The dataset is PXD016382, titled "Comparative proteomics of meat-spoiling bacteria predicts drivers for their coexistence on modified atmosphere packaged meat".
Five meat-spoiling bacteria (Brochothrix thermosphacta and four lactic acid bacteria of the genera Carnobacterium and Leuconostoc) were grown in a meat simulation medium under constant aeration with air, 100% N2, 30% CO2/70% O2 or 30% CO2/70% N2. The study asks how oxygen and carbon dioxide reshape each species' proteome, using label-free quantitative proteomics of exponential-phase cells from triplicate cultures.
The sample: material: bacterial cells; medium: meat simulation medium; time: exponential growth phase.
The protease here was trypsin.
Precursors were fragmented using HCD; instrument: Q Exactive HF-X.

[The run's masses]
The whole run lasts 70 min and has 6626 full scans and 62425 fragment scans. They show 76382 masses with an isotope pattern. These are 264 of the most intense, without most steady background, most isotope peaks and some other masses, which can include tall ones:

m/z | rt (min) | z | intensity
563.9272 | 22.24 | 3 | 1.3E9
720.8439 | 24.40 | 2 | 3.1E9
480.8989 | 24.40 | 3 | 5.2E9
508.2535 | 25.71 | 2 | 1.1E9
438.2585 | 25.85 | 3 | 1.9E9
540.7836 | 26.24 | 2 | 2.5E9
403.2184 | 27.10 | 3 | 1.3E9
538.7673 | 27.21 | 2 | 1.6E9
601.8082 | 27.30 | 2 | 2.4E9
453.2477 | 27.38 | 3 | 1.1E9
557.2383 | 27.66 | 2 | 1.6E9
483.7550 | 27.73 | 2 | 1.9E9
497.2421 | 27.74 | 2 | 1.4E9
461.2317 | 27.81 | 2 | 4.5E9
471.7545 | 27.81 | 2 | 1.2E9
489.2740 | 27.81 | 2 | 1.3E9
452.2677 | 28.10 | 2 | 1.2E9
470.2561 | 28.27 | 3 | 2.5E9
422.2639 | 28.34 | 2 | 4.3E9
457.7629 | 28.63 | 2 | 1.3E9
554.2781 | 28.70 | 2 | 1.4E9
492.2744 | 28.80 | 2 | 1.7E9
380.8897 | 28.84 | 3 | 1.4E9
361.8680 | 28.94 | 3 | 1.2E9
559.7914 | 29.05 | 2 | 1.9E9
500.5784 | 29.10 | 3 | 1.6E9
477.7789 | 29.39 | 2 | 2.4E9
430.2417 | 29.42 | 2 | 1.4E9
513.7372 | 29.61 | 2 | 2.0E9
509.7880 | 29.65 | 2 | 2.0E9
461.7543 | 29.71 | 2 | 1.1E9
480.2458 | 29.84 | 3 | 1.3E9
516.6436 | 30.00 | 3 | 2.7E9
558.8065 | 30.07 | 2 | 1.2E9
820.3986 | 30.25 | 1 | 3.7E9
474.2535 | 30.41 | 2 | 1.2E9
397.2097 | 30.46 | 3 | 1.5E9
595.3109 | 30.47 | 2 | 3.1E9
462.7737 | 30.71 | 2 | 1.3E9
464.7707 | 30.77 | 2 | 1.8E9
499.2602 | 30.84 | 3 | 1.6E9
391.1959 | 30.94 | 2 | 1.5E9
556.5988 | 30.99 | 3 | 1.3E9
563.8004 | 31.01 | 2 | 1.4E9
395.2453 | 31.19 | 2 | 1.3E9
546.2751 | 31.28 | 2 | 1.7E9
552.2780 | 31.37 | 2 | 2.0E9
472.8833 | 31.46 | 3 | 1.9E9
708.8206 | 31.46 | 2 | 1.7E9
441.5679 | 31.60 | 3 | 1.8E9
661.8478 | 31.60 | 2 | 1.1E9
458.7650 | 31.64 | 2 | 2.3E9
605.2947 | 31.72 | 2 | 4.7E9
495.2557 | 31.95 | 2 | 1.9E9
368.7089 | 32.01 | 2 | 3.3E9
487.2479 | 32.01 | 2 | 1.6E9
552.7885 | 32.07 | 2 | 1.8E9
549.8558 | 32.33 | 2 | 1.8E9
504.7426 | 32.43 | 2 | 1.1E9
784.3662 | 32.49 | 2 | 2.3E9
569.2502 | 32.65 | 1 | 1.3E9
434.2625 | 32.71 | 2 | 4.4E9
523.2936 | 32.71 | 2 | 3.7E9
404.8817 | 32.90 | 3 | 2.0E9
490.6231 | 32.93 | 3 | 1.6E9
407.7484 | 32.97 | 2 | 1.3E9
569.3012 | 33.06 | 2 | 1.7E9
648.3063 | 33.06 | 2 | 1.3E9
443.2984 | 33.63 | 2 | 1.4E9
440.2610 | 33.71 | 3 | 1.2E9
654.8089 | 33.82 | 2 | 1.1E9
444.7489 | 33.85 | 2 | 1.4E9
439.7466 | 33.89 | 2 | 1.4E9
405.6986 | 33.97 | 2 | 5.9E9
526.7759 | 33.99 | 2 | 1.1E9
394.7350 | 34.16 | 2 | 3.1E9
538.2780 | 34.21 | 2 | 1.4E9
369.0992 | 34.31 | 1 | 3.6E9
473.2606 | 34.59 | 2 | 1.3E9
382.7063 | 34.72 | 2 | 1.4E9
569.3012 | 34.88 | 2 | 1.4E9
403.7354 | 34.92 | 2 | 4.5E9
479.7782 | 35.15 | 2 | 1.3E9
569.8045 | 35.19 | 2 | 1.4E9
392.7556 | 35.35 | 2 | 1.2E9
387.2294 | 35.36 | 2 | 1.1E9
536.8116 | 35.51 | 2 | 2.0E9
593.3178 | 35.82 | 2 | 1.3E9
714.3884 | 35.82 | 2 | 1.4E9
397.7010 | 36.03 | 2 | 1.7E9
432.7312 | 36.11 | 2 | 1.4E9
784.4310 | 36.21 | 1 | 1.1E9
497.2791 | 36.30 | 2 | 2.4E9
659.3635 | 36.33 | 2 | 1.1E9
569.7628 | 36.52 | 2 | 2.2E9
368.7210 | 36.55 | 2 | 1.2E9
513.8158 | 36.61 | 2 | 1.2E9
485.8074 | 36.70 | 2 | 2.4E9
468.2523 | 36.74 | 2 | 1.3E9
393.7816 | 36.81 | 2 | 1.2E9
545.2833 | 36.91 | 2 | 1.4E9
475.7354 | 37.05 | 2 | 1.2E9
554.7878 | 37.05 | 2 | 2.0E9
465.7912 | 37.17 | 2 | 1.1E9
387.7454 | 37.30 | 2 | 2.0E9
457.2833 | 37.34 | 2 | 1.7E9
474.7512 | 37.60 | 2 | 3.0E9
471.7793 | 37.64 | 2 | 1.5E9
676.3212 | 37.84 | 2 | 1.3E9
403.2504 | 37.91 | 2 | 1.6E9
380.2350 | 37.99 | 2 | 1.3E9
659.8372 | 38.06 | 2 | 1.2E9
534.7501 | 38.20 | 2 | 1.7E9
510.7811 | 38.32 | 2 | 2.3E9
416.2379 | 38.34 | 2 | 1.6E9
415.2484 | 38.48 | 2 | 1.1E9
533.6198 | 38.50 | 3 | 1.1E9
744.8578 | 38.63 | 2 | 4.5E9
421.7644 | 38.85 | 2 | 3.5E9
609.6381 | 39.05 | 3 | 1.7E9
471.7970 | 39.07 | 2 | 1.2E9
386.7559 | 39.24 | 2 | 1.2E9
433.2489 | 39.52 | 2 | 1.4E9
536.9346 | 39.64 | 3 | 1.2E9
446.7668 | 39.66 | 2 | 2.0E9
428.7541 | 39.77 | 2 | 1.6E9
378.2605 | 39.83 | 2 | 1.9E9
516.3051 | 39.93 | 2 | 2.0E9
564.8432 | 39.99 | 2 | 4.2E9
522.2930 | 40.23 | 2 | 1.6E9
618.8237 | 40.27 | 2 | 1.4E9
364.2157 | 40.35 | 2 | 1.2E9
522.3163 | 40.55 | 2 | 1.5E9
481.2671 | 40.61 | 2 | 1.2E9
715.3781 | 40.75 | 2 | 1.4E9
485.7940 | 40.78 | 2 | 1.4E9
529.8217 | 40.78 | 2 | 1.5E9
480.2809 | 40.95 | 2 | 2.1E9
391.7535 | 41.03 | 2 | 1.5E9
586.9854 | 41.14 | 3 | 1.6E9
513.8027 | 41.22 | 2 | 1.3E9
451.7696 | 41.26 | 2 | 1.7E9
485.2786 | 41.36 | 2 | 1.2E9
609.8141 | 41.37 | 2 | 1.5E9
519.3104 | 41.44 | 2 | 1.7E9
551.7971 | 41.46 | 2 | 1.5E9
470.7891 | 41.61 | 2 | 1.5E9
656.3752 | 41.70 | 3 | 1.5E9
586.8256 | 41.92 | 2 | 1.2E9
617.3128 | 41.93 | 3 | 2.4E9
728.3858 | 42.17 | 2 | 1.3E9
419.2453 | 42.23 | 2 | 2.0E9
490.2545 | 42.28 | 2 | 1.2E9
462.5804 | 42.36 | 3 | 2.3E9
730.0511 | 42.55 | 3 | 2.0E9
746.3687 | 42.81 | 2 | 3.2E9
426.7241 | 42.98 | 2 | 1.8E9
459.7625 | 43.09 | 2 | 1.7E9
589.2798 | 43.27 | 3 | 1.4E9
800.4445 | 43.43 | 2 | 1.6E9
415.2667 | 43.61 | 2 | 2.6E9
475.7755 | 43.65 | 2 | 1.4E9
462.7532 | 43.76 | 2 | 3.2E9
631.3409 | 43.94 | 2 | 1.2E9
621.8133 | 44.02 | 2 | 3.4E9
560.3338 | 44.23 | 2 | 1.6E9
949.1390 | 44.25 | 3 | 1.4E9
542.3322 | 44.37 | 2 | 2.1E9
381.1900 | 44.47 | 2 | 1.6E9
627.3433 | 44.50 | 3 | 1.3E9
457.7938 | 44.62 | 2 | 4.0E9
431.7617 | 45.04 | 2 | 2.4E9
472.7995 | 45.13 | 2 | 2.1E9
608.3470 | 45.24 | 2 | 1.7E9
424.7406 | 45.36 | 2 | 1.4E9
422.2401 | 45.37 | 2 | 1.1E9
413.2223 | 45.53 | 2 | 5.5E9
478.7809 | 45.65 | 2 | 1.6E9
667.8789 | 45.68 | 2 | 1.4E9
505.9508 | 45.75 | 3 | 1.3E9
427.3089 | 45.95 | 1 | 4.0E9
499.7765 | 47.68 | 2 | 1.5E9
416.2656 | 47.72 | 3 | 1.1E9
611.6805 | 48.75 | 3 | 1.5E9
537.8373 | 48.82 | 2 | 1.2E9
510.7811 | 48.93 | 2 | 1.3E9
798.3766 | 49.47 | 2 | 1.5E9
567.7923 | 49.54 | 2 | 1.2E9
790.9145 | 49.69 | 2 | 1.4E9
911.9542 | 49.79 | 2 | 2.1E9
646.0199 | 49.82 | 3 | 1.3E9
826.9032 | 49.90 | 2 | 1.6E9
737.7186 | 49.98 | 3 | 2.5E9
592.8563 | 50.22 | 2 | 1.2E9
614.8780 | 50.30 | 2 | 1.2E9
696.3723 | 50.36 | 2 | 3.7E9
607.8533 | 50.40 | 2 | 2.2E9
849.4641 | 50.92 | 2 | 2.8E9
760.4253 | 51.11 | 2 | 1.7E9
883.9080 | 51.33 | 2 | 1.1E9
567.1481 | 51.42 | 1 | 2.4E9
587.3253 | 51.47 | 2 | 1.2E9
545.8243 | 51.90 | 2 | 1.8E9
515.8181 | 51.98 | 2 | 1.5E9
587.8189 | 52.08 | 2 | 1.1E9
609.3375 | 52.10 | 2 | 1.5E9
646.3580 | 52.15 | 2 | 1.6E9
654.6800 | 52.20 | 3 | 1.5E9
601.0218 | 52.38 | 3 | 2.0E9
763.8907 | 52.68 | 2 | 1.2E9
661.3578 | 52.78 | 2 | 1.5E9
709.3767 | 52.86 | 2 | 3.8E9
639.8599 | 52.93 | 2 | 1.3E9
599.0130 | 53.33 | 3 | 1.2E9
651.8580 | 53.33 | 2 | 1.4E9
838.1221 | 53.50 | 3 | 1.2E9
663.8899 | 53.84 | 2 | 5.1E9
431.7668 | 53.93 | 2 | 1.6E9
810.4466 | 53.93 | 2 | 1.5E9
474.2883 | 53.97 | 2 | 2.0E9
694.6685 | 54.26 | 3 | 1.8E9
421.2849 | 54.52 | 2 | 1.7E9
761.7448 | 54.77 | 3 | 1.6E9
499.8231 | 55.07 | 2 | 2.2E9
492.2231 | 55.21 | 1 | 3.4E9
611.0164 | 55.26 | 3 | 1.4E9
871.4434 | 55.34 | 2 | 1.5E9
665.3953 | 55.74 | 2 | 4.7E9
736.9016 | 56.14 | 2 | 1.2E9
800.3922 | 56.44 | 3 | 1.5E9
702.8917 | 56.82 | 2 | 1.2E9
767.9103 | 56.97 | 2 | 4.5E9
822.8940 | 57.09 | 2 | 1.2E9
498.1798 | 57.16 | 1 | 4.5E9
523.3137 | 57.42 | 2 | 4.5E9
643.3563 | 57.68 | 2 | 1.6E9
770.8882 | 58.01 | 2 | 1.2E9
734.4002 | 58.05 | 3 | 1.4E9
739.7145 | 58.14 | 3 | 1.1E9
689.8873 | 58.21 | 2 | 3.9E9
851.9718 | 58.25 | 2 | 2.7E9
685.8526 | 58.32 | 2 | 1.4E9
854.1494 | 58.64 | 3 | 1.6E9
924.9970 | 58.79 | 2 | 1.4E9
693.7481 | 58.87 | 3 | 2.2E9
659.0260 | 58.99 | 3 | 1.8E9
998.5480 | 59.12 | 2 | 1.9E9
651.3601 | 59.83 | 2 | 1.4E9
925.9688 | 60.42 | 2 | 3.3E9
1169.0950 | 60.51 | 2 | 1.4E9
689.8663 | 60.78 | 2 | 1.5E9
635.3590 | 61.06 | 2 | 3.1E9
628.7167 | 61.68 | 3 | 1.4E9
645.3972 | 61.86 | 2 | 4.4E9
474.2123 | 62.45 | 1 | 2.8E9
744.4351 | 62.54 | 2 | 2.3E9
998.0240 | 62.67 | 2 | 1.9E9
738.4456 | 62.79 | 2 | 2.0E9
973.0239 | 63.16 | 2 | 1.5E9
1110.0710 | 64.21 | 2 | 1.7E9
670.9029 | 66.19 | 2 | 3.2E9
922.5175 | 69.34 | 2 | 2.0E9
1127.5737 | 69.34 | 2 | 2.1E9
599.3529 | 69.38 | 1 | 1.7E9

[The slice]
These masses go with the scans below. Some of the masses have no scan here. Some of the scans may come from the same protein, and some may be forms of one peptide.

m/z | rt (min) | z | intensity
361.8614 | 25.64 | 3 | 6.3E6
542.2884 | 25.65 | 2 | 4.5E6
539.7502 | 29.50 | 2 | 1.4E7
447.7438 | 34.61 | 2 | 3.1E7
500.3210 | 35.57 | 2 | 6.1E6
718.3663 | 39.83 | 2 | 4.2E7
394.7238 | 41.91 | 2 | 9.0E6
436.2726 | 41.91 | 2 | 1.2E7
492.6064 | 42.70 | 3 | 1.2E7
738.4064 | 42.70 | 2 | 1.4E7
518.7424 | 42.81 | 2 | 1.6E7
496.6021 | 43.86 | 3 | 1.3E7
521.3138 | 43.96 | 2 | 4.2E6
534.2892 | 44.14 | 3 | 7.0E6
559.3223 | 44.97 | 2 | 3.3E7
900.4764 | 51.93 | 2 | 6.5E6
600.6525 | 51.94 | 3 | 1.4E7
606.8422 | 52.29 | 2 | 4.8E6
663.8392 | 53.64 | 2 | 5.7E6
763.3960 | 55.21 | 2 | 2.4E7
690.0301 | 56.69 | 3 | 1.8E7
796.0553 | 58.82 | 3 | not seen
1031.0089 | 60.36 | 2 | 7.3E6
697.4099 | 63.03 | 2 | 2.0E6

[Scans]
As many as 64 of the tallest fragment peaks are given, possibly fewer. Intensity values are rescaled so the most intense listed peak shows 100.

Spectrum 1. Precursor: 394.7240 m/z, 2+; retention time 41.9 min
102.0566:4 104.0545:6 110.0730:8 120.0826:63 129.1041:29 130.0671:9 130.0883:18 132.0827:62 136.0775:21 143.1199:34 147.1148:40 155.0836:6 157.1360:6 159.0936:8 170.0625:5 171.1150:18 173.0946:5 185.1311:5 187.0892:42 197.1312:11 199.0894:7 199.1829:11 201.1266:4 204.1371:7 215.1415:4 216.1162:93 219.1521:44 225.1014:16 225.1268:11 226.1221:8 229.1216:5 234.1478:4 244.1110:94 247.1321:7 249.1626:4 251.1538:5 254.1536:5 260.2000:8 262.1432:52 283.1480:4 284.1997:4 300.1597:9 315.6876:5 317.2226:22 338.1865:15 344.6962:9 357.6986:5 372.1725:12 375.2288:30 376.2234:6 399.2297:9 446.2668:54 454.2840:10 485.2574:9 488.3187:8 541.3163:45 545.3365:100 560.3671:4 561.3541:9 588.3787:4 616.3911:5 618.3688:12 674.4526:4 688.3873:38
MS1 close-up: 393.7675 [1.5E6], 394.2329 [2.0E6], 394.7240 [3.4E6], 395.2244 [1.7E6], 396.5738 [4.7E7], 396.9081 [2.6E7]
Candidates, best first:
  GWVALDK (confidence 0.99)
Fragment annotation: 147.11 = y1+, 262.14 = y2+, 375.23 = y3+, 446.27 = y4+, 545.34 = y5+, 244.11 = b2+, 129.10 = y1-H2O+, 130.09 = y1-NH3+, 357.70 = y6-NH3++, 216.12 = a2+, 143.12 = int VA-CO, 157.14 = int AL-CO, 171.12 = int VA, 185.13 = int AL, 201.13 = int LD-CO, 229.12 = int LD, 284.20 = int VAL, 300.16 = int ALD, 399.23 = int VALD, 159.09 = immonium W

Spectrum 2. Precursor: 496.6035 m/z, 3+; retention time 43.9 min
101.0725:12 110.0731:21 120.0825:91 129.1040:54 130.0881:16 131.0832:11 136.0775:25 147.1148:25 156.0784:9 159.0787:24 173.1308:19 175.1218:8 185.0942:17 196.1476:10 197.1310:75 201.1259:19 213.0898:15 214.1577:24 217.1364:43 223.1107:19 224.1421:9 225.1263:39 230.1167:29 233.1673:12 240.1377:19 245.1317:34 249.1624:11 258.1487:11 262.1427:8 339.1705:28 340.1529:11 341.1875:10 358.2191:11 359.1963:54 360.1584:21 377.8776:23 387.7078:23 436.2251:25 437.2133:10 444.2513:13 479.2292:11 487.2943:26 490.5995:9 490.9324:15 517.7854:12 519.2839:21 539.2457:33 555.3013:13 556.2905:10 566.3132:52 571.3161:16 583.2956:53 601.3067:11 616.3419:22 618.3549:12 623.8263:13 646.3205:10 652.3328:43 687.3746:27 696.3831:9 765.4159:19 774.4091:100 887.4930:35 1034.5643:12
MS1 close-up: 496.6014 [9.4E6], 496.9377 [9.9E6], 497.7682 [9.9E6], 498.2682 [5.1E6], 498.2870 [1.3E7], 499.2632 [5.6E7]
Candidates, best first:
  QLDPFLSAEKPDK (confidence 0.99)
Fragment annotation: 147.11 = y1+, 262.14 = y2+, 359.20 = y3+, 487.29 = y4+, 616.34 = y5+, 687.37 = y6+, 774.41 = y7+, 387.71 = y7++, 887.49 = y8+, 444.25 = y8++, 1034.56 = y9+, 517.79 = y9++, 566.31 = y10++, 377.88 = y10+++, 623.83 = y11++, 601.31 = b5+, 129.10 = y1-H2O+, 130.09 = y1-NH3+, 341.19 = y3-H2O+, 224.14 = b2-H2O+, 225.13 = b2-NH3+, 339.17 = b3-H2O+, 340.15 = b3-NH3+, 436.23 = b4-H2O+, 437.21 = b4-NH3+, 583.30 = b5-H2O+, 696.38 = b6-H2O+, 101.07 = a1+, 214.16 = a2+, 490.60 = prec-H2O+++, 131.08 = int SA-CO, 159.08 = int SA, 173.13 = int LS-CO, 185.09 = int DP-CO, 201.13 = int LS, 213.09 = int DP, 217.14 = int PF-CO, 240.14 = int EK-H2O, 245.13 = int PF, 258.15 = int EK, 358.22 = int PFL, 360.16 = int DPF, 120.08 = immonium F, 490.93 = prec-H2O+++ M+1

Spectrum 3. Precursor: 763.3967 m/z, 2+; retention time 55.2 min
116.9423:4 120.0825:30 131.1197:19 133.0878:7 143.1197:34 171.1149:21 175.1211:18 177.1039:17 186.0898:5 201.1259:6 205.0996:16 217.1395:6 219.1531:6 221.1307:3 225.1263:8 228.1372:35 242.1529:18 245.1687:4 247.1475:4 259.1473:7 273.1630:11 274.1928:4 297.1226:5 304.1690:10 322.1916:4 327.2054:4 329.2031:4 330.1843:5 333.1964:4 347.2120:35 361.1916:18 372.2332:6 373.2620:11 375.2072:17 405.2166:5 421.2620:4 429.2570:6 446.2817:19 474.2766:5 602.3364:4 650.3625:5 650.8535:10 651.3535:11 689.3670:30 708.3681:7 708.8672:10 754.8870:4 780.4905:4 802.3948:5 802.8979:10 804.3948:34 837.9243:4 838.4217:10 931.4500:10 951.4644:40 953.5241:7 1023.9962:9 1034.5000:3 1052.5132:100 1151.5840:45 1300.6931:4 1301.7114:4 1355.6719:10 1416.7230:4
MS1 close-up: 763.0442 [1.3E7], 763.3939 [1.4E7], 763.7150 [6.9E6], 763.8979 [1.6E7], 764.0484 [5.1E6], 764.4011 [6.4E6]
Candidates, best first:
  GIGFVTFDSNDVVR (confidence 0.99)
Fragment annotation: 175.12 = y1+, 274.19 = y2+, 373.26 = y3+, 602.34 = y5+, 689.37 = y6+, 804.39 = y7+, 951.46 = y8+, 1052.51 = y9+, 1151.58 = y10+, 1355.67 = y12+, 171.11 = b2+, 228.14 = b3+, 375.21 = b4+, 474.28 = b5+, 1034.50 = y9-H2O+, 143.12 = a2+, 347.21 = a4+, 446.28 = a5+, 754.89 = prec-NH3++, 177.10 = int GF-CO, 201.13 = int VT, 205.10 = int GF, 219.15 = int FV-CO, 247.15 = int FV, 304.17 = int GFV, 405.22 = int GFVT, 120.08 = immonium F

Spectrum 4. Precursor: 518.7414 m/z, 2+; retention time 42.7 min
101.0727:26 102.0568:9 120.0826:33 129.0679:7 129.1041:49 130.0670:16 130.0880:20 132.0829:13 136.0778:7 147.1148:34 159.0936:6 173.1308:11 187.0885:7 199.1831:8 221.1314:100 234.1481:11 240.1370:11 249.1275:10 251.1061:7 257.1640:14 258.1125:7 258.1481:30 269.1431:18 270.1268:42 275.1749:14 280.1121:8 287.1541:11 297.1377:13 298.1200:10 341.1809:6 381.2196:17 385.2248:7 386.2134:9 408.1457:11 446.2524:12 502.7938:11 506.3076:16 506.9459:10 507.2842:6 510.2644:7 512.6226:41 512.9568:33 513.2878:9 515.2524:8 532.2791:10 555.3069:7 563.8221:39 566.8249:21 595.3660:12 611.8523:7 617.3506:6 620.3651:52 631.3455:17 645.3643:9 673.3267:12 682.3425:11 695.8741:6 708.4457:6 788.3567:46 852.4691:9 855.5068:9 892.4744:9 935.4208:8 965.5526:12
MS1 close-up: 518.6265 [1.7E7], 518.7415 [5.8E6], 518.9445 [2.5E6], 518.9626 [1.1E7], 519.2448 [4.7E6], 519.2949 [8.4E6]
Candidates, best first:
  TFDYEFSK (confidence 0.99)
Fragment annotation: 147.11 = y1+, 234.15 = y2+, 381.22 = y3+, 510.26 = y4+, 673.33 = y5+, 788.36 = y6+, 935.42 = y7+, 249.13 = b2+, 129.10 = y1-H2O+, 130.09 = y1-NH3+, 221.13 = a2+, 408.15 = int DYE, 102.06 = immonium E, 120.08 = immonium F, 136.08 = immonium Y

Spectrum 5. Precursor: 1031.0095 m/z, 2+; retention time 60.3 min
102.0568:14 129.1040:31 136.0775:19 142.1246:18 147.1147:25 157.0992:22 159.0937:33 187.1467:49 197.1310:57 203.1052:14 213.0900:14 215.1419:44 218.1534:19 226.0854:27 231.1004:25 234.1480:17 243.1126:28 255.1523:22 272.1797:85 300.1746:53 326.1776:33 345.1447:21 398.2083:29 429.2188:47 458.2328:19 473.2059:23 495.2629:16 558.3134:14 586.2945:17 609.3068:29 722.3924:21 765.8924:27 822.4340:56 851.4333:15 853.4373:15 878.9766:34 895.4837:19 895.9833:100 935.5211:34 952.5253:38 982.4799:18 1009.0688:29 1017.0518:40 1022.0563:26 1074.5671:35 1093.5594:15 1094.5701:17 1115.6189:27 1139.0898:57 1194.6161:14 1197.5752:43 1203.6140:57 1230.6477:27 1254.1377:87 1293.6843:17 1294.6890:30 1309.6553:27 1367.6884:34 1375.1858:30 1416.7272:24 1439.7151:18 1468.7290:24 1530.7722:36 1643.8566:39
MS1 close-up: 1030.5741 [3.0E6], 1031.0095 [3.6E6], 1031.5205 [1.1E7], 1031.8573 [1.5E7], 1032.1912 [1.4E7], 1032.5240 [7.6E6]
Candidates, best first:
  WLEYTGLSQEMLNNFSK as its M+1 isotope (confidence 0.99)
Fragment annotation: 147.11 = y1+, 234.15 = y2+, 495.26 = y4+, 609.31 = y5+, 722.39 = y6+, 853.44 = y7+, 982.48 = y8+, 1197.58 = y10+, 1367.69 = y12+, 1468.73 = y13+, 300.17 = b2+, 429.22 = b3+, 129.10 = y1-H2O+, 272.18 = a2+, 345.14 = int SQE, 458.23 = int LSQE, 102.06 = immonium E, 136.08 = immonium Y, 159.09 = immonium W

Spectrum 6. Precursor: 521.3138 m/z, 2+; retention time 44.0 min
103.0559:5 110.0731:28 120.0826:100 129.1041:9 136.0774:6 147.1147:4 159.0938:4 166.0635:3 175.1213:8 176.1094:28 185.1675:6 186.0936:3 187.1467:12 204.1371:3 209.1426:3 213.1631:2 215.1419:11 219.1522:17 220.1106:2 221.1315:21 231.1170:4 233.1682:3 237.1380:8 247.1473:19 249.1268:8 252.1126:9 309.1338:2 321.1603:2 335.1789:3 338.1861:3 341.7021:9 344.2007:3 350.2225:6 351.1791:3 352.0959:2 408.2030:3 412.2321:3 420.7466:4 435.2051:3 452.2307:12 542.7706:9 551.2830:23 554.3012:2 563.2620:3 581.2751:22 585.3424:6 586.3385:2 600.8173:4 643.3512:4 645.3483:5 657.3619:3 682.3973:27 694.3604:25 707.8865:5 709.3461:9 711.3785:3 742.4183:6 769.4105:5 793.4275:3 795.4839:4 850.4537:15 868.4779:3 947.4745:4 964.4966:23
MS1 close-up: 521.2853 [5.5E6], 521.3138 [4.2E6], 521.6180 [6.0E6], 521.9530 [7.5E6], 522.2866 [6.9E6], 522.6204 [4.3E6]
Candidates, best first:
  FVIPPVNQK (confidence 0.50)
Fragment annotation: 147.11 = y1+, 585.34 = y5+, 682.40 = y6+, 341.70 = y6++, 795.48 = y7+, 247.15 = b2+, 129.10 = y1-H2O+, 219.15 = a2+, 120.08 = immonium F
Probable co-eluting peptide: FTLVHNGVIENYR [z=3] - 175.12 = y1+, 249.13 = b2+, 338.19 = y2+, 452.23 = y3+, 581.28 = y4+, 694.36 = y5+, 769.41 = b7+, 793.43 = y6+, 850.45 = y7+, 868.48 = b8+, 964.50 = y8+

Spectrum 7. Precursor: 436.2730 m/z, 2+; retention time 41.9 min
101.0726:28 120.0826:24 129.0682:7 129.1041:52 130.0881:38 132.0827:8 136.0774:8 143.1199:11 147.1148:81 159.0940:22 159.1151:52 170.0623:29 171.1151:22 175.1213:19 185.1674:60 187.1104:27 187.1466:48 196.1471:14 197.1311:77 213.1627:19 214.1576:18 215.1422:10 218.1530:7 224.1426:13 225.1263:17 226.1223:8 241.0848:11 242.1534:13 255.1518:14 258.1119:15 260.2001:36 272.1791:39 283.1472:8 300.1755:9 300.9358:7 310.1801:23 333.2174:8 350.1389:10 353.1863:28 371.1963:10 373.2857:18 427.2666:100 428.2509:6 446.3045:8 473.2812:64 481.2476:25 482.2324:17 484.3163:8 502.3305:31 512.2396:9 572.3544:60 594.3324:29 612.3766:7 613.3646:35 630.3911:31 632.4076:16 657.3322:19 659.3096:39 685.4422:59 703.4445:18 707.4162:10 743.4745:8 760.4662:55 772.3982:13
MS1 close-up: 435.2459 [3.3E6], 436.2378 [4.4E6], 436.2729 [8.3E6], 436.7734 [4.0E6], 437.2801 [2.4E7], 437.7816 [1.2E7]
Candidates, best first:
  QLQELLK (confidence 0.99)
Fragment annotation: 147.11 = y1+, 260.20 = y2+, 373.29 = y3+, 502.33 = y4+, 630.39 = y5+, 743.47 = y6+, 242.15 = b2+, 129.10 = y1-H2O+, 130.09 = y1-NH3+, 484.32 = y4-H2O+, 612.38 = y5-H2O+, 613.36 = y5-NH3+, 224.14 = b2-H2O+, 225.13 = b2-NH3+, 353.19 = b3-NH3+, 481.25 = b4-H2O+, 482.23 = b4-NH3+, 594.33 = b5-H2O+, 707.42 = b6-H2O+, 101.07 = a1+, 214.16 = a2+, 427.27 = prec-H2O++, 371.20 = int LQE

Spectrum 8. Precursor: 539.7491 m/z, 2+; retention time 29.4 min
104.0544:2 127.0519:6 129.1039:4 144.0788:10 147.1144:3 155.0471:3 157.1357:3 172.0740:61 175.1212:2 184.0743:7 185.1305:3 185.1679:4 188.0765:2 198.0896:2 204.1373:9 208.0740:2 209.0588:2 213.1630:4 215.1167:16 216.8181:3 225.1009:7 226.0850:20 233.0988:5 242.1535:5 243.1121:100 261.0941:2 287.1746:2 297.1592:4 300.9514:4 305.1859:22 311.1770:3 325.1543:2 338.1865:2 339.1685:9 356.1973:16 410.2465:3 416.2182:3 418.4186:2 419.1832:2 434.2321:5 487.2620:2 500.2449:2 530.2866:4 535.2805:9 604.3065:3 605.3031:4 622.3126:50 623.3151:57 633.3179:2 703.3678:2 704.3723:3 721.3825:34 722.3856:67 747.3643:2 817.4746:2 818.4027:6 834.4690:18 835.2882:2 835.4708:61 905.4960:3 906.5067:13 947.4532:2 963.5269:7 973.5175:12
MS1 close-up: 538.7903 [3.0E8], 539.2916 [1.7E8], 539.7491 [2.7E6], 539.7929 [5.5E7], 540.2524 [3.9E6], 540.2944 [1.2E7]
Candidates, best first:
  MEANNMNVR (confidence 0.90)
Fragment annotation: 175.12 = y1+, 633.32 = y5+, 747.36 = y6+, 818.40 = y7+, 947.45 = y8+, 261.09 = b2+, 233.10 = a2+, 104.05 = immonium M
Probable co-eluting peptide: NGALVSTETGK [z=2] - 147.11 = y1+, 172.07 = b2+, 204.14 = y2+, 243.11 = b3+, 305.19 = y3+, 356.20 = b4+, 434.23 = y4+, 535.28 = y5+, 622.31 = y6+, 721.38 = y7+, 834.47 = y8+

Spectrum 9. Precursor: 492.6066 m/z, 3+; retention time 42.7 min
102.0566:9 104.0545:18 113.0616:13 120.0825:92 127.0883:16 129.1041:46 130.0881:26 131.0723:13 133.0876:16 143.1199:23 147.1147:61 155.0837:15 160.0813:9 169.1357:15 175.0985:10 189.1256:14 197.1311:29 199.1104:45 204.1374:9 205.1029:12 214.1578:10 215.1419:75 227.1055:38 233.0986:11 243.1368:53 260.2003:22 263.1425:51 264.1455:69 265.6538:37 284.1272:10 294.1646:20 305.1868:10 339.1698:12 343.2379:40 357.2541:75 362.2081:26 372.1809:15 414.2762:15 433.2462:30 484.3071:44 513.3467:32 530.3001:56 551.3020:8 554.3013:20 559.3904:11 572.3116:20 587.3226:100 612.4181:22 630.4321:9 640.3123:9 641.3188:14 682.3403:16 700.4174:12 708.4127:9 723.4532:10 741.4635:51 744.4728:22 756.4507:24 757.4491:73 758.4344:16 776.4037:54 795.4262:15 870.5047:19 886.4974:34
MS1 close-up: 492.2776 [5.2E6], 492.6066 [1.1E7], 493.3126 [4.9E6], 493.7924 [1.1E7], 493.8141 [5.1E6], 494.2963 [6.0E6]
Candidates, best first:
  KNDITFGIGPAGTGK (confidence 0.99)
Fragment annotation: 147.11 = y1+, 204.14 = y2+, 305.19 = y3+, 362.21 = y4+, 433.25 = y5+, 530.30 = y6+, 265.65 = y6++, 587.32 = y7+, 294.16 = y7++, 572.31 = b5+, 776.40 = b7+, 129.10 = y1-H2O+, 130.09 = y1-NH3+, 886.50 = y10-H2O+, 551.30 = y12-NH3++, 554.30 = b5-H2O+, 120.08 = immonium F

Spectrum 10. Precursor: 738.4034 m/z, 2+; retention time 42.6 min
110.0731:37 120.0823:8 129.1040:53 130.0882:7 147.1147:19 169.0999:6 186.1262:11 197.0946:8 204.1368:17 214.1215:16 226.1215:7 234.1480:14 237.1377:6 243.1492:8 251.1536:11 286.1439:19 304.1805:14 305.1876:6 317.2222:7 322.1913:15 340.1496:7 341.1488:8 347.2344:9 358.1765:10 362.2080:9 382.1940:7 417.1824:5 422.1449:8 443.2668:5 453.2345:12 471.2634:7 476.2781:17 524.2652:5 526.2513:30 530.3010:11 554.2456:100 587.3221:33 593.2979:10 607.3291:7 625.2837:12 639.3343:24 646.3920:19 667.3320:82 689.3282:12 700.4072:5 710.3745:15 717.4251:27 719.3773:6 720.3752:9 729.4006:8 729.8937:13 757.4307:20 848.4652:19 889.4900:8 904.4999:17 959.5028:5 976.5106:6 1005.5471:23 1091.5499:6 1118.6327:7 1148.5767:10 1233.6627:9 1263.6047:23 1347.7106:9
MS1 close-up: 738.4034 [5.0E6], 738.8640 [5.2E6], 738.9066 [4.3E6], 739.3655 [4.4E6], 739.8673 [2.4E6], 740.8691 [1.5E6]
Same neutral mass as scan 9, in a different charge state and at about the same time. Shared peaks include that scan's y1+, y2+, y3+, y4+, y6+ and y7+.
Candidates, best first:
  KNDITFGIGPAGTGK (confidence 0.99)
Fragment annotation: 147.11 = y1+, 204.14 = y2+, 305.19 = y3+, 362.21 = y4+, 530.30 = y6+, 587.32 = y7+, 700.41 = y8+, 757.43 = y9+, 904.50 = y10+, 1005.55 = y11+, 1118.63 = y12+, 1233.66 = y13+, 1347.71 = y14+, 243.15 = b2+, 358.18 = b3+, 471.26 = b4+, 719.38 = b6+, 889.49 = b8+, 129.10 = y1-H2O+, 130.09 = y1-NH3+, 186.13 = y2-H2O+, 226.12 = b2-NH3+, 341.15 = b3-NH3+, 443.27 = a4+, 729.40 = prec-H2O++, 729.89 = prec-NH3++, 120.08 = immonium F

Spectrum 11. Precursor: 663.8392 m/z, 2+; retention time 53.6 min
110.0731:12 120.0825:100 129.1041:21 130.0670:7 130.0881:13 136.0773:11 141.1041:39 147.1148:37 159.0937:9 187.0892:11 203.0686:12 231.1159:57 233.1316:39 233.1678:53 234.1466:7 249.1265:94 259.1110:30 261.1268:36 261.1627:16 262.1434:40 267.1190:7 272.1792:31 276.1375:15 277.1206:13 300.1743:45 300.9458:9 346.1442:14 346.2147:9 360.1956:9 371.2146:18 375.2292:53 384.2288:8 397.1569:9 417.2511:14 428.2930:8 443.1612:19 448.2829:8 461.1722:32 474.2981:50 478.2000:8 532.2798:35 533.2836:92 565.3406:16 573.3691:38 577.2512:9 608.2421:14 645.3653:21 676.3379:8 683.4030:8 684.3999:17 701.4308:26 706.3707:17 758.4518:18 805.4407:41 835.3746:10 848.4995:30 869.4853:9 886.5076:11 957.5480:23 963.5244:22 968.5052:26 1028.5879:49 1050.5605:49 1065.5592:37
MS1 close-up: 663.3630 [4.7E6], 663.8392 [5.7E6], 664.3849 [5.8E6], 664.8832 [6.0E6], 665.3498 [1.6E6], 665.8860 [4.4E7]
Candidates, best first:
  EFSDFQVVLDK (confidence 0.99)
Fragment annotation: 147.11 = y1+, 262.14 = y2+, 375.23 = y3+, 474.30 = y4+, 573.37 = y5+, 701.43 = y6+, 848.50 = y7+, 963.52 = y8+, 1050.56 = y9+, 277.12 = b2+, 129.10 = y1-H2O+, 130.09 = y1-NH3+, 684.40 = y6-NH3+, 259.11 = b2-H2O+, 346.14 = b3-H2O+, 461.17 = b4-H2O+, 608.24 = b5-H2O+, 835.37 = b7-H2O+, 249.13 = a2+, 203.07 = int SD, 276.14 = int FQ, 478.20 = int SDFQ, 120.08 = immonium F
Probable co-eluting peptide: LWAAQLINAAEK [z=2] - 300.17 = b2+, 371.21 = b3+, 532.28 = y5+, 645.37 = y6+, 758.45 = y7+, 886.51 = y8+, 957.55 = y9+, 1028.59 = y10+

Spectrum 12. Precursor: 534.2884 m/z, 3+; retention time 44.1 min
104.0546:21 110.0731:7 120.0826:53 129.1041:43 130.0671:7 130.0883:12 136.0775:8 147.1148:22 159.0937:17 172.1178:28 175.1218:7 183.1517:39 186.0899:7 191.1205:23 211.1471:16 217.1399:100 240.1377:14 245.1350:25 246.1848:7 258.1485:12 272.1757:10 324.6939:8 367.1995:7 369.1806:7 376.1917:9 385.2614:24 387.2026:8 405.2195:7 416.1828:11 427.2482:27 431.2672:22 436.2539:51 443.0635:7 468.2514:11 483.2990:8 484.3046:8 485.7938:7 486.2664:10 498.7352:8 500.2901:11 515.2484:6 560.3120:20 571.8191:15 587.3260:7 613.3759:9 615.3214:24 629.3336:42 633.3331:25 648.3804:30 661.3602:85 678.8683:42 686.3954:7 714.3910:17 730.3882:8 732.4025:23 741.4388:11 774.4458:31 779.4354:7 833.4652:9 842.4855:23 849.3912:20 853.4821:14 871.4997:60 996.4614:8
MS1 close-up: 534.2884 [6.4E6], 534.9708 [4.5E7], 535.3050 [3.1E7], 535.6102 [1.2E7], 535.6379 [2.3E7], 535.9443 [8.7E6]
Candidates, best first:
  MIVN(deam)GDKTQIDLPR (confidence 0.99)
Fragment annotation: 175.12 = y1+, 272.18 = y2+, 385.26 = y3+, 500.29 = y4+, 613.38 = y5+, 741.44 = y6+, 842.49 = y7+, 485.79 = y8++, 571.82 = y10++, 629.33 = y11++, 678.87 = y12++, 245.14 = b2+, 217.14 = a2+, 416.18 = int N(deam)GDK, 104.05 = immonium M

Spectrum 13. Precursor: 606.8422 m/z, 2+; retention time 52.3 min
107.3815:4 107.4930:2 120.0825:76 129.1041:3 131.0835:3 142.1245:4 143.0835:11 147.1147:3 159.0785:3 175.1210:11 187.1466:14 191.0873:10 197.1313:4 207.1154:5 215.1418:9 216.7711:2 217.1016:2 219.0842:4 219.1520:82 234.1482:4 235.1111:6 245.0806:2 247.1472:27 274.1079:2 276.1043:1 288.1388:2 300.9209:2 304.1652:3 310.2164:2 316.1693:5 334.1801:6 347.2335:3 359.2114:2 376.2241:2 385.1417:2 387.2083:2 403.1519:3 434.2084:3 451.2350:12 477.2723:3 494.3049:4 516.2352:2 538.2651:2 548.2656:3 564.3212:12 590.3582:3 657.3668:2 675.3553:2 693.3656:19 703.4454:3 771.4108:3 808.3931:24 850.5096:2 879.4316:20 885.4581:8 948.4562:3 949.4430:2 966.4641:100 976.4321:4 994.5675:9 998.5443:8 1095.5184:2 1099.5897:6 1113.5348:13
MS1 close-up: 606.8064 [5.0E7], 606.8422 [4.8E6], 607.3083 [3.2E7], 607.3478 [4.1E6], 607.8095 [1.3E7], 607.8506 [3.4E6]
Candidates, best first:
  ITLNNYFLSK (confidence 0.99)
Fragment annotation: 147.11 = y1+, 234.15 = y2+, 347.23 = y3+, 494.30 = y4+, 657.37 = y5+, 771.41 = y6+, 885.46 = y7+, 998.54 = y8+, 1099.59 = y9+, 215.14 = b2+, 129.10 = y1-H2O+, 477.27 = y4-NH3+, 197.13 = b2-H2O+, 310.22 = b3-H2O+, 187.15 = a2+, 120.08 = immonium F
Probable co-eluting peptide: VFSADEIFER [z=2] - 175.12 = y1+, 247.15 = b2+, 304.17 = y2+, 334.18 = b3+, 451.24 = y3+, 564.32 = y4+, 693.37 = y5+, 808.39 = y6+, 879.43 = y7+, 966.46 = y8+, 1113.53 = y9+

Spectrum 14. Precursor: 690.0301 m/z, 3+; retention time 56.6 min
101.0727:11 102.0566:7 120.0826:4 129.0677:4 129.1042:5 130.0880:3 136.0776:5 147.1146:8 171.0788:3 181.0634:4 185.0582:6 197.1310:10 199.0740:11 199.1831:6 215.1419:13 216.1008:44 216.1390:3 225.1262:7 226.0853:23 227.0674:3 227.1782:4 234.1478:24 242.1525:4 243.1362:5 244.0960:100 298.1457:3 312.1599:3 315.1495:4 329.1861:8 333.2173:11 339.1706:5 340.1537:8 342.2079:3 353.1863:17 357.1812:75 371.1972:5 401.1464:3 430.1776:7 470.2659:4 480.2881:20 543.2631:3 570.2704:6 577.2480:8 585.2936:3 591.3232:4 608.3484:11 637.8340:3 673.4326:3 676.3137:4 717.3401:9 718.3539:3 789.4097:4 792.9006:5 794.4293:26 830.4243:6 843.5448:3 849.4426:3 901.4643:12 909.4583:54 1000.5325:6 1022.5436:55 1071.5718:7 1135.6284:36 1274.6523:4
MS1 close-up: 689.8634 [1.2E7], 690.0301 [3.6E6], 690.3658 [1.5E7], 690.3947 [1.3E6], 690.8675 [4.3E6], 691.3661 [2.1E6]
Candidates, best first:
  ELQINNGDIAVALFGNHDK (confidence 0.99)
Fragment annotation: 147.11 = y1+, 570.27 = y5+, 717.34 = y6+, 830.42 = y7+, 901.46 = y8+, 1000.53 = y9+, 1071.57 = y10+, 792.90 = y15++, 849.44 = y16++, 243.14 = b2+, 371.20 = b3+, 129.10 = y1-H2O+, 130.09 = y1-NH3+, 225.13 = b2-H2O+, 353.19 = b3-H2O+, 102.06 = a1+, 215.14 = a2+, 101.07 = immonium Q, 120.08 = immonium F

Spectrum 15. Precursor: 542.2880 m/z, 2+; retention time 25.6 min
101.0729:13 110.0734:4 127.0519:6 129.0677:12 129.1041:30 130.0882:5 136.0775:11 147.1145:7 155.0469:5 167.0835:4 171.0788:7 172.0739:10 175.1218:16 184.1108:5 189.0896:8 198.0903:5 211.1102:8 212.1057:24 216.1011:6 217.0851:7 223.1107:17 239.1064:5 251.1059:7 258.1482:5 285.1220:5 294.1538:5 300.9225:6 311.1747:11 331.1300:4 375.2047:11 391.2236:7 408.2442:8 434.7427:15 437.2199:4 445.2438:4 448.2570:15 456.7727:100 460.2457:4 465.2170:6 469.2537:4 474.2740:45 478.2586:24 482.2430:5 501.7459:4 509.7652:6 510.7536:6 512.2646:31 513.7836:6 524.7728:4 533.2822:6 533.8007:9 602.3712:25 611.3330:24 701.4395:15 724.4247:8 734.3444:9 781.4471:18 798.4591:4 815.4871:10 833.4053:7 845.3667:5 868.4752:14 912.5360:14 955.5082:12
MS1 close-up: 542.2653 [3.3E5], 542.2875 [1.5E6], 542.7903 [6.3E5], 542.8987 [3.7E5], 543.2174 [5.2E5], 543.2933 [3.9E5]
Candidates, best first:
  GASSGLVHAER (confidence 0.99)
Fragment annotation: 175.12 = y1+, 375.20 = y3+, 512.26 = y4+, 611.33 = y5+, 724.42 = y6+, 781.45 = y7+, 391.22 = y7++, 868.48 = y8+, 434.74 = y8++, 955.51 = y9+, 478.26 = y9++, 129.07 = b2+, 216.10 = b3+, 469.25 = y9-H2O++, 198.09 = b3-H2O+, 285.12 = b4-H2O+, 101.07 = a2+, 533.28 = prec-H2O++, 258.15 = int SGL, 437.22 = int VHAE, 110.07 = immonium H

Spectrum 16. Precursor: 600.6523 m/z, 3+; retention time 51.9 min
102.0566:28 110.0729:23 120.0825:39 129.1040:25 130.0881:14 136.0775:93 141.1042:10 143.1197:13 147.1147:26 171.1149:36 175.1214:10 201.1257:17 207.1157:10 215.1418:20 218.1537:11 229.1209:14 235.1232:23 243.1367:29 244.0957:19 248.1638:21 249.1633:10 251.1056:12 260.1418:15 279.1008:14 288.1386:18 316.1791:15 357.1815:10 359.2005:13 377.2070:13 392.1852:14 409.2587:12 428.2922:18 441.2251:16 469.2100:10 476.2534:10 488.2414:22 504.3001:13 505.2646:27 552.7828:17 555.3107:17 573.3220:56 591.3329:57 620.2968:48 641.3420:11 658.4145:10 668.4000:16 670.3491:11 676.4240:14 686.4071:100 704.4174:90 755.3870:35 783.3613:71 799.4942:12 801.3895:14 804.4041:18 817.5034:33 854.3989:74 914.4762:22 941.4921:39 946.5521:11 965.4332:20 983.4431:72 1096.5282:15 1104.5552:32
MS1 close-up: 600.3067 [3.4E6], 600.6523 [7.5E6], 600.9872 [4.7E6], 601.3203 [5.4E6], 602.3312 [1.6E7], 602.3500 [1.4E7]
Candidates, best first:
  HPVVASIIEAYDQETK (confidence 0.99)
Fragment annotation: 147.11 = y1+, 248.16 = y2+, 377.21 = y3+, 505.26 = y4+, 620.30 = y5+, 783.36 = y6+, 392.19 = y6++, 854.40 = y7+, 983.44 = y8+, 1096.53 = y9+, 235.12 = b2+, 504.30 = b5+, 591.33 = b6+, 704.42 = b7+, 817.50 = b8+, 409.26 = b8++, 946.55 = b9+, 129.10 = y1-H2O+, 130.09 = y1-NH3+, 359.20 = y3-H2O+, 488.24 = y4-NH3+, 965.43 = y8-H2O+, 316.18 = b3-H2O+, 573.32 = b6-H2O+, 686.41 = b7-H2O+, 799.49 = b8-H2O+, 676.42 = a7+, 143.12 = int VA-CO, 171.11 = int VA, 201.13 = int SI, 215.14 = int IE-CO, 243.14 = int IE, 244.10 = int DQ, 251.11 = int YD-CO, 279.10 = int YD, 102.06 = immonium E, 110.07 = immonium H, 136.08 = immonium Y

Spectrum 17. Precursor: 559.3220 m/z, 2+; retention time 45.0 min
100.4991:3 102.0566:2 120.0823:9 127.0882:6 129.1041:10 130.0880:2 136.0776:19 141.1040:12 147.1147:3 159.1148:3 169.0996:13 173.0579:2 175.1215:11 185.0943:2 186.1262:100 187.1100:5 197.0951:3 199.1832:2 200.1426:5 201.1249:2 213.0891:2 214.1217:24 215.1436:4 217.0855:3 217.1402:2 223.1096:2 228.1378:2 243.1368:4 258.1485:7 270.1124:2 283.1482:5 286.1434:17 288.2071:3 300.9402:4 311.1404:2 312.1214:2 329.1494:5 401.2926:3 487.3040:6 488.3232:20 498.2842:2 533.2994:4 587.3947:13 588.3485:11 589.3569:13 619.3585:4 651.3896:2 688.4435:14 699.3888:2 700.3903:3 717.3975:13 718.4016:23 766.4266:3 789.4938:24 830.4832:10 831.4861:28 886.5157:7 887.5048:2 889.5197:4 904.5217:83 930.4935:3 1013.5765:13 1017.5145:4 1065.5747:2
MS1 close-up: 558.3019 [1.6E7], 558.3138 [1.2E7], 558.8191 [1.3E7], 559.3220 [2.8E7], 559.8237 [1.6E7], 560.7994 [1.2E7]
Candidates, best first:
  NVDTTVSILR (confidence 0.99)
Fragment annotation: 175.12 = y1+, 288.21 = y2+, 401.29 = y3+, 488.32 = y4+, 587.39 = y5+, 688.44 = y6+, 789.49 = y7+, 904.52 = y8+, 214.12 = b2+, 329.15 = b3+, 886.52 = y8-H2O+, 197.10 = b2-NH3+, 311.14 = b3-H2O+, 312.12 = b3-NH3+, 186.13 = a2+, 159.11 = int VS-CO, 169.10 = int VS-H2O, 187.11 = int VS, 201.12 = int TV, 217.09 = int DT

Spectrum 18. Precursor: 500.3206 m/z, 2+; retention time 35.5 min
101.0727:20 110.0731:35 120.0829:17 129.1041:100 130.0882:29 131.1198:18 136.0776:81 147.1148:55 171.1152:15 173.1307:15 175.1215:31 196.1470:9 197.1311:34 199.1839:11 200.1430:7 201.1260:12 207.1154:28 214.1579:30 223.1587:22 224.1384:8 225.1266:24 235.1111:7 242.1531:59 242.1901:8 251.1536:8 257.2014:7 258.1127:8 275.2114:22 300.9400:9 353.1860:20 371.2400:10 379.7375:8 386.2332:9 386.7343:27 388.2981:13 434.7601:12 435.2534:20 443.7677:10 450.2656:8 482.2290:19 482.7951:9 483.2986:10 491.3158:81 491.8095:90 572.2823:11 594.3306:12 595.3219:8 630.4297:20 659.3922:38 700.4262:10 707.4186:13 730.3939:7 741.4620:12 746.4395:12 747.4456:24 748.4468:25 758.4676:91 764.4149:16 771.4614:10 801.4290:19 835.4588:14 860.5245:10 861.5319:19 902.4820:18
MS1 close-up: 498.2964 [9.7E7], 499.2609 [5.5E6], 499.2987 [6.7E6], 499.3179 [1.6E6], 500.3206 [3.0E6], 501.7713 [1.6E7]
Relative to scan 7, the neutral mass is about 128.10 Da heavier. Recurring here: that scan's b2+ and y1+. Shifted by that mass: scan 7's y2+ to 388.30 (y3+ here), y4+ to 630.43 (y5+ here).
Candidates, best first:
  QLQELLKK (confidence 0.99)
Fragment annotation: 147.11 = y1+, 275.21 = y2+, 388.30 = y3+, 630.43 = y5+, 242.15 = b2+, 129.10 = y1-H2O+, 130.09 = y1-NH3+, 257.20 = y2-H2O+, 741.46 = y6-NH3+, 371.24 = y6-NH3++, 224.14 = b2-H2O+, 225.13 = b2-NH3+, 353.19 = b3-NH3+, 482.23 = b4-NH3+, 594.33 = b5-H2O+, 595.32 = b5-NH3+, 707.42 = b6-H2O+, 101.07 = a1+, 214.16 = a2+, 491.32 = prec-H2O++, 491.81 = prec-NH3++, 242.19 = int LK, 258.11 = int QE

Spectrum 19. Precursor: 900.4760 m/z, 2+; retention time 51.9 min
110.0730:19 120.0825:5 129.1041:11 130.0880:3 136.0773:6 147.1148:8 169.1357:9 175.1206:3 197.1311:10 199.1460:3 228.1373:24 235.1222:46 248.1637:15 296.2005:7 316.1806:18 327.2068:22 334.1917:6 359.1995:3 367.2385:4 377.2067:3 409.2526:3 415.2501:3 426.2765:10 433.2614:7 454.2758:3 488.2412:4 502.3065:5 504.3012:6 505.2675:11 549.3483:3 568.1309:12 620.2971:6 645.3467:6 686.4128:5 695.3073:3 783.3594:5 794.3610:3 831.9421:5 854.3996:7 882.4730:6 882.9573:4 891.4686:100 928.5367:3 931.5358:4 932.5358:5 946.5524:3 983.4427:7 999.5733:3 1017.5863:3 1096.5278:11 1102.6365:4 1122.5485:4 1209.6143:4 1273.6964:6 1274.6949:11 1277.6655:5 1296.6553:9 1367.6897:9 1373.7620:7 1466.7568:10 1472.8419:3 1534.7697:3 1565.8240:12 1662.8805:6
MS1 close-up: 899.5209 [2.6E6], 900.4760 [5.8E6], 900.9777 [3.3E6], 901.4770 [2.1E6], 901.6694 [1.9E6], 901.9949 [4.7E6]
The same neutral mass as scan 16, in a different charge state and at about the same time. Recurring here: that scan's y2+, y3+, y4+, y5+, y6+, y7+, y8+ and y9+.
Candidates, best first:
  HPVVASIIEAYDQETK (confidence 0.99)
Fragment annotation: 147.11 = y1+, 248.16 = y2+, 377.21 = y3+, 505.27 = y4+, 620.30 = y5+, 783.36 = y6+, 854.40 = y7+, 983.44 = y8+, 1096.53 = y9+, 1209.61 = y10+, 1296.66 = y11+, 1367.69 = y12+, 1466.76 = y13+, 1565.82 = y14+, 1662.88 = y15+, 831.94 = y15++, 235.12 = b2+, 334.19 = b3+, 433.26 = b4+, 504.30 = b5+, 409.25 = b8++, 946.55 = b9+, 1017.59 = b10+, 129.10 = y1-H2O+, 130.09 = y1-NH3+, 359.20 = y3-H2O+, 488.24 = y4-NH3+, 316.18 = b3-H2O+, 415.25 = b4-H2O+, 686.41 = b7-H2O+, 928.54 = b9-H2O+, 999.57 = b10-H2O+, 1277.67 = b12-H2O+, 1534.77 = b14-H2O+, 891.47 = prec-H2O++, 169.14 = int PV-CO, 197.13 = int PV, 199.15 = int VV, 296.20 = int PVV, 367.24 = int PVVA, 110.07 = immonium H, 136.08 = immonium Y
Probable co-eluting peptide: VQVVVGDGLSSAAIGANIK [z=2] - 228.14 = b2+, 327.21 = b3+, 426.28 = b4+, 502.31 = y5+, 931.54 = y10+, 1273.70 = y14+

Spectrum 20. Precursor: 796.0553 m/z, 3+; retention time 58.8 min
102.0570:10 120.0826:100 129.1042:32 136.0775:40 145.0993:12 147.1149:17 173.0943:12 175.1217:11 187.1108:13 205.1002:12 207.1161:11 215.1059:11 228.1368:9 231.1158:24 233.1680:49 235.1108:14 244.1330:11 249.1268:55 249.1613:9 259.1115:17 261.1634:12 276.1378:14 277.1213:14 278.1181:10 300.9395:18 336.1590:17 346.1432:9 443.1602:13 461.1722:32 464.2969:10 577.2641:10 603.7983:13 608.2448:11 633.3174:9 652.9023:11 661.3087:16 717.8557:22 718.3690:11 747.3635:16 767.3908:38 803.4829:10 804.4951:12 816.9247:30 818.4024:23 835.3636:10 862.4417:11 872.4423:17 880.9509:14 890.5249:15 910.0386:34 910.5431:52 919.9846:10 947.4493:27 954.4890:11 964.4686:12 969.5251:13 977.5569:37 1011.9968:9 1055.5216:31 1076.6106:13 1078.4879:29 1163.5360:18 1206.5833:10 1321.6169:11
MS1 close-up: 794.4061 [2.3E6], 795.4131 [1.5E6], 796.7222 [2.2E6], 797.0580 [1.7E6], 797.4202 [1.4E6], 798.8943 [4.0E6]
Relative to scan 11, the neutral mass is about 1059.48 Da heavier. Recurring here: that scan's b2+. Shifted by that mass: scan 11's y1+ to 1206.58 (y10+ here), y2+ to 1321.62 (y11+ here).
Candidates, best first:
  EFSDFQVVLDKMEANNMNVR (confidence 0.99)
Fragment annotation: 175.12 = y1+, 633.32 = y5+, 747.36 = y6+, 818.40 = y7+, 947.45 = y8+, 1078.49 = y9+, 1206.58 = y10+, 603.80 = y10++, 1321.62 = y11+, 661.31 = y11++, 717.86 = y12++, 767.39 = y13++, 816.92 = y14++, 880.95 = y15++, 954.49 = y16++, 1012.00 = y17++, 1055.52 = y18++, 277.12 = b2+, 872.44 = y15-NH3++, 259.11 = b2-H2O+, 346.14 = b3-H2O+, 461.17 = b4-H2O+, 608.24 = b5-H2O+, 835.36 = b7-H2O+, 1163.54 = b10-NH3+, 102.06 = a1+, 249.13 = a2+, 336.16 = a3+, 207.12 = int FS-CO, 228.14 = int QV, 235.11 = int FS, 244.13 = int DK, 276.14 = int FQ, 120.08 = immonium F

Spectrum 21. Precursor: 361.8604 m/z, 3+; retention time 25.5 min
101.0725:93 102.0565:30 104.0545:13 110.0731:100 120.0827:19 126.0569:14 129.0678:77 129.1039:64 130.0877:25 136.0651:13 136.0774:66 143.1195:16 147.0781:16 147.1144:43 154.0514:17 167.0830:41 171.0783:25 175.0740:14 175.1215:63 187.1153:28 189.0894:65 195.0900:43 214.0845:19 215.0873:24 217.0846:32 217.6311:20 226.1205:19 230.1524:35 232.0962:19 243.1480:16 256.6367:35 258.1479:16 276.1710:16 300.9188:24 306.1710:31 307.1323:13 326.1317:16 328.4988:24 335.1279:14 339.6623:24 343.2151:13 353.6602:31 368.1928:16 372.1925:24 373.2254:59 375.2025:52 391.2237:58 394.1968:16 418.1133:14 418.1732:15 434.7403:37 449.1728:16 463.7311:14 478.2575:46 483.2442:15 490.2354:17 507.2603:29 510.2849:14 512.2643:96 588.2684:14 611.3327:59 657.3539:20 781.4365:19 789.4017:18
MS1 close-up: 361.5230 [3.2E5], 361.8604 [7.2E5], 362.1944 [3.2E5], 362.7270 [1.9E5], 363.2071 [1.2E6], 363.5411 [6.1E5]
The same neutral mass as scan 15, in a different charge state and at about the same time. Shared peaks include that scan's y1+, y3+, y4+, y5+, y7+, y7++, y8++ and y9++.
Candidates, best first:
  GASSGLVHAER (confidence 0.99)
Fragment annotation: 175.12 = y1+, 375.20 = y3+, 512.26 = y4+, 256.64 = y4++, 611.33 = y5+, 306.17 = y5++, 781.44 = y7+, 391.22 = y7++, 434.74 = y8++, 478.26 = y9++, 129.07 = b2+, 101.07 = a2+, 214.08 = int SSG-H2O, 232.10 = int SSG, 258.15 = int SGL, 102.06 = immonium E, 110.07 = immonium H

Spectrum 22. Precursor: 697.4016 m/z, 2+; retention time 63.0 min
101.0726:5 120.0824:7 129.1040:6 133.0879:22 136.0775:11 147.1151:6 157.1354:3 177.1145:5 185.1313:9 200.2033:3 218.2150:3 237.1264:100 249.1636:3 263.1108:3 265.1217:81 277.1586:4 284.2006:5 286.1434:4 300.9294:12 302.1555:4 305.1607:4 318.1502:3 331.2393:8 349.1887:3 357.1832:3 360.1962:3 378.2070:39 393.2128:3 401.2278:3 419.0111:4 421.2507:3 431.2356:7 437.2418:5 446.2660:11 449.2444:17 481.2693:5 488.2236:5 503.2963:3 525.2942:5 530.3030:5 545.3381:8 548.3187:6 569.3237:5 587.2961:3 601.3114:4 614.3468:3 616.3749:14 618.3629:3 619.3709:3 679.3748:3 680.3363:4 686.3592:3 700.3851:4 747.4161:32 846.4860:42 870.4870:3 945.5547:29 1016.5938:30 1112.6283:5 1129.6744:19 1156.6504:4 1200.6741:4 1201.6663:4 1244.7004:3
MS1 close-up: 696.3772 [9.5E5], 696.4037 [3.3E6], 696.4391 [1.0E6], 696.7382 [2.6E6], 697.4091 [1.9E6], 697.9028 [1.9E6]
Candidates, best first:
  TYLAVVMAVDALK (confidence 0.99)
Fragment annotation: 147.12 = y1+, 331.24 = y3+, 446.27 = y4+, 545.34 = y5+, 616.37 = y6+, 747.42 = y7+, 846.49 = y8+, 945.55 = y9+, 1016.59 = y10+, 1129.67 = y11+, 265.12 = b2+, 378.21 = b3+, 449.24 = b4+, 548.32 = b5+, 129.10 = y1-H2O+, 360.20 = b3-H2O+, 431.24 = b4-H2O+, 530.30 = b5-H2O+, 237.13 = a2+, 421.25 = a4+, 157.14 = int LA-CO, 185.13 = int LA, 249.16 = int YL-CO, 277.16 = int YL, 284.20 = int LAV, 286.14 = int AVD, 302.16 = int VMA, 357.18 = int AVDA, 401.23 = int AVVM, 136.08 = immonium Y

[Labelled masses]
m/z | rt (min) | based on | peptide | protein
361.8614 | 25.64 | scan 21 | GASSGLVHAER | PhoH-like protein (A0AAW9JN08)
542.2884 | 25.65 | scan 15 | GASSGLVHAER | PhoH-like protein (A0AAW9JN08)
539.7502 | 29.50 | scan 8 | MEANNMNVR | dltD
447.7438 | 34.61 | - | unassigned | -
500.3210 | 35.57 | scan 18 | QLQELLKK | PhoH-like protein (A0AAW9JN08)
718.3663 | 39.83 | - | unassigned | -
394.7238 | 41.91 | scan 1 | GWVALDK | dltD
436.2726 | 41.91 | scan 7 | QLQELLK | PhoH-like protein (A0AAW9JN08)
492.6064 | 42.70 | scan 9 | KNDITFGIGPAGTGK | PhoH-like protein (A0AAW9JN08)
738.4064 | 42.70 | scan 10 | KNDITFGIGPAGTGK | PhoH-like protein (A0AAW9JN08)
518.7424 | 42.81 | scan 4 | TFDYEFSK | dltD
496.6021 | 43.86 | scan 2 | QLDPFLSAEKPDK | dltD
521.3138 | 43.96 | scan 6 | FVIPPVNQK (uncertain) | dltD, if the peptide is right
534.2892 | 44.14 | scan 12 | MIVN(deam)GDKTQIDLPR | PhoH-like protein (A0AAW9JN08)
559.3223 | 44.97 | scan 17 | NVDTTVSILR | PhoH-like protein (A0AAW9JN08)
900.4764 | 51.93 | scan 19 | HPVVASIIEAYDQETK | PhoH-like protein (A0AAW9JN08)
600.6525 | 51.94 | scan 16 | HPVVASIIEAYDQETK | PhoH-like protein (A0AAW9JN08)
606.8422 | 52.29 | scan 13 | ITLNNYFLSK | dltD
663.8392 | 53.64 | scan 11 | EFSDFQVVLDK | dltD
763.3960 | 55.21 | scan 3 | GIGFVTFDSNDVVR | PhoH-like protein (A0AAW9JN08)
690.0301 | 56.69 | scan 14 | ELQINNGDIAVALFGNHDK | PhoH-like protein (A0AAW9JN08)
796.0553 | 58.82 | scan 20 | EFSDFQVVLDKMEANNMNVR | dltD
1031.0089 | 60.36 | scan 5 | WLEYTGLSQEMLNNFSK as its M+1 isotope | dltD
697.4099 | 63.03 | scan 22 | TYLAVVMAVDALK | PhoH-like protein (A0AAW9JN08)

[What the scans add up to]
- Scans 1, 2, 4, 5, 8, 11, 13 and 20: 8 peptides of Protein DltD (dltD, A0AAW9K235). These scans cover residues 290-317, 327-343, 379-398 and 401-410 of its 423 residues. Scan 6 may belong here too.
- Scans 3, 7, 9, 10, 12, 14, 15, 16, 17, 18, 19, 21 and 22: 10 peptides of PhoH-like protein (RAK27_04865, A0AAW9JN08). These scans cover residues 10-28, 56-73, 130-157, 261-285 and 292-321 of its 328 residues.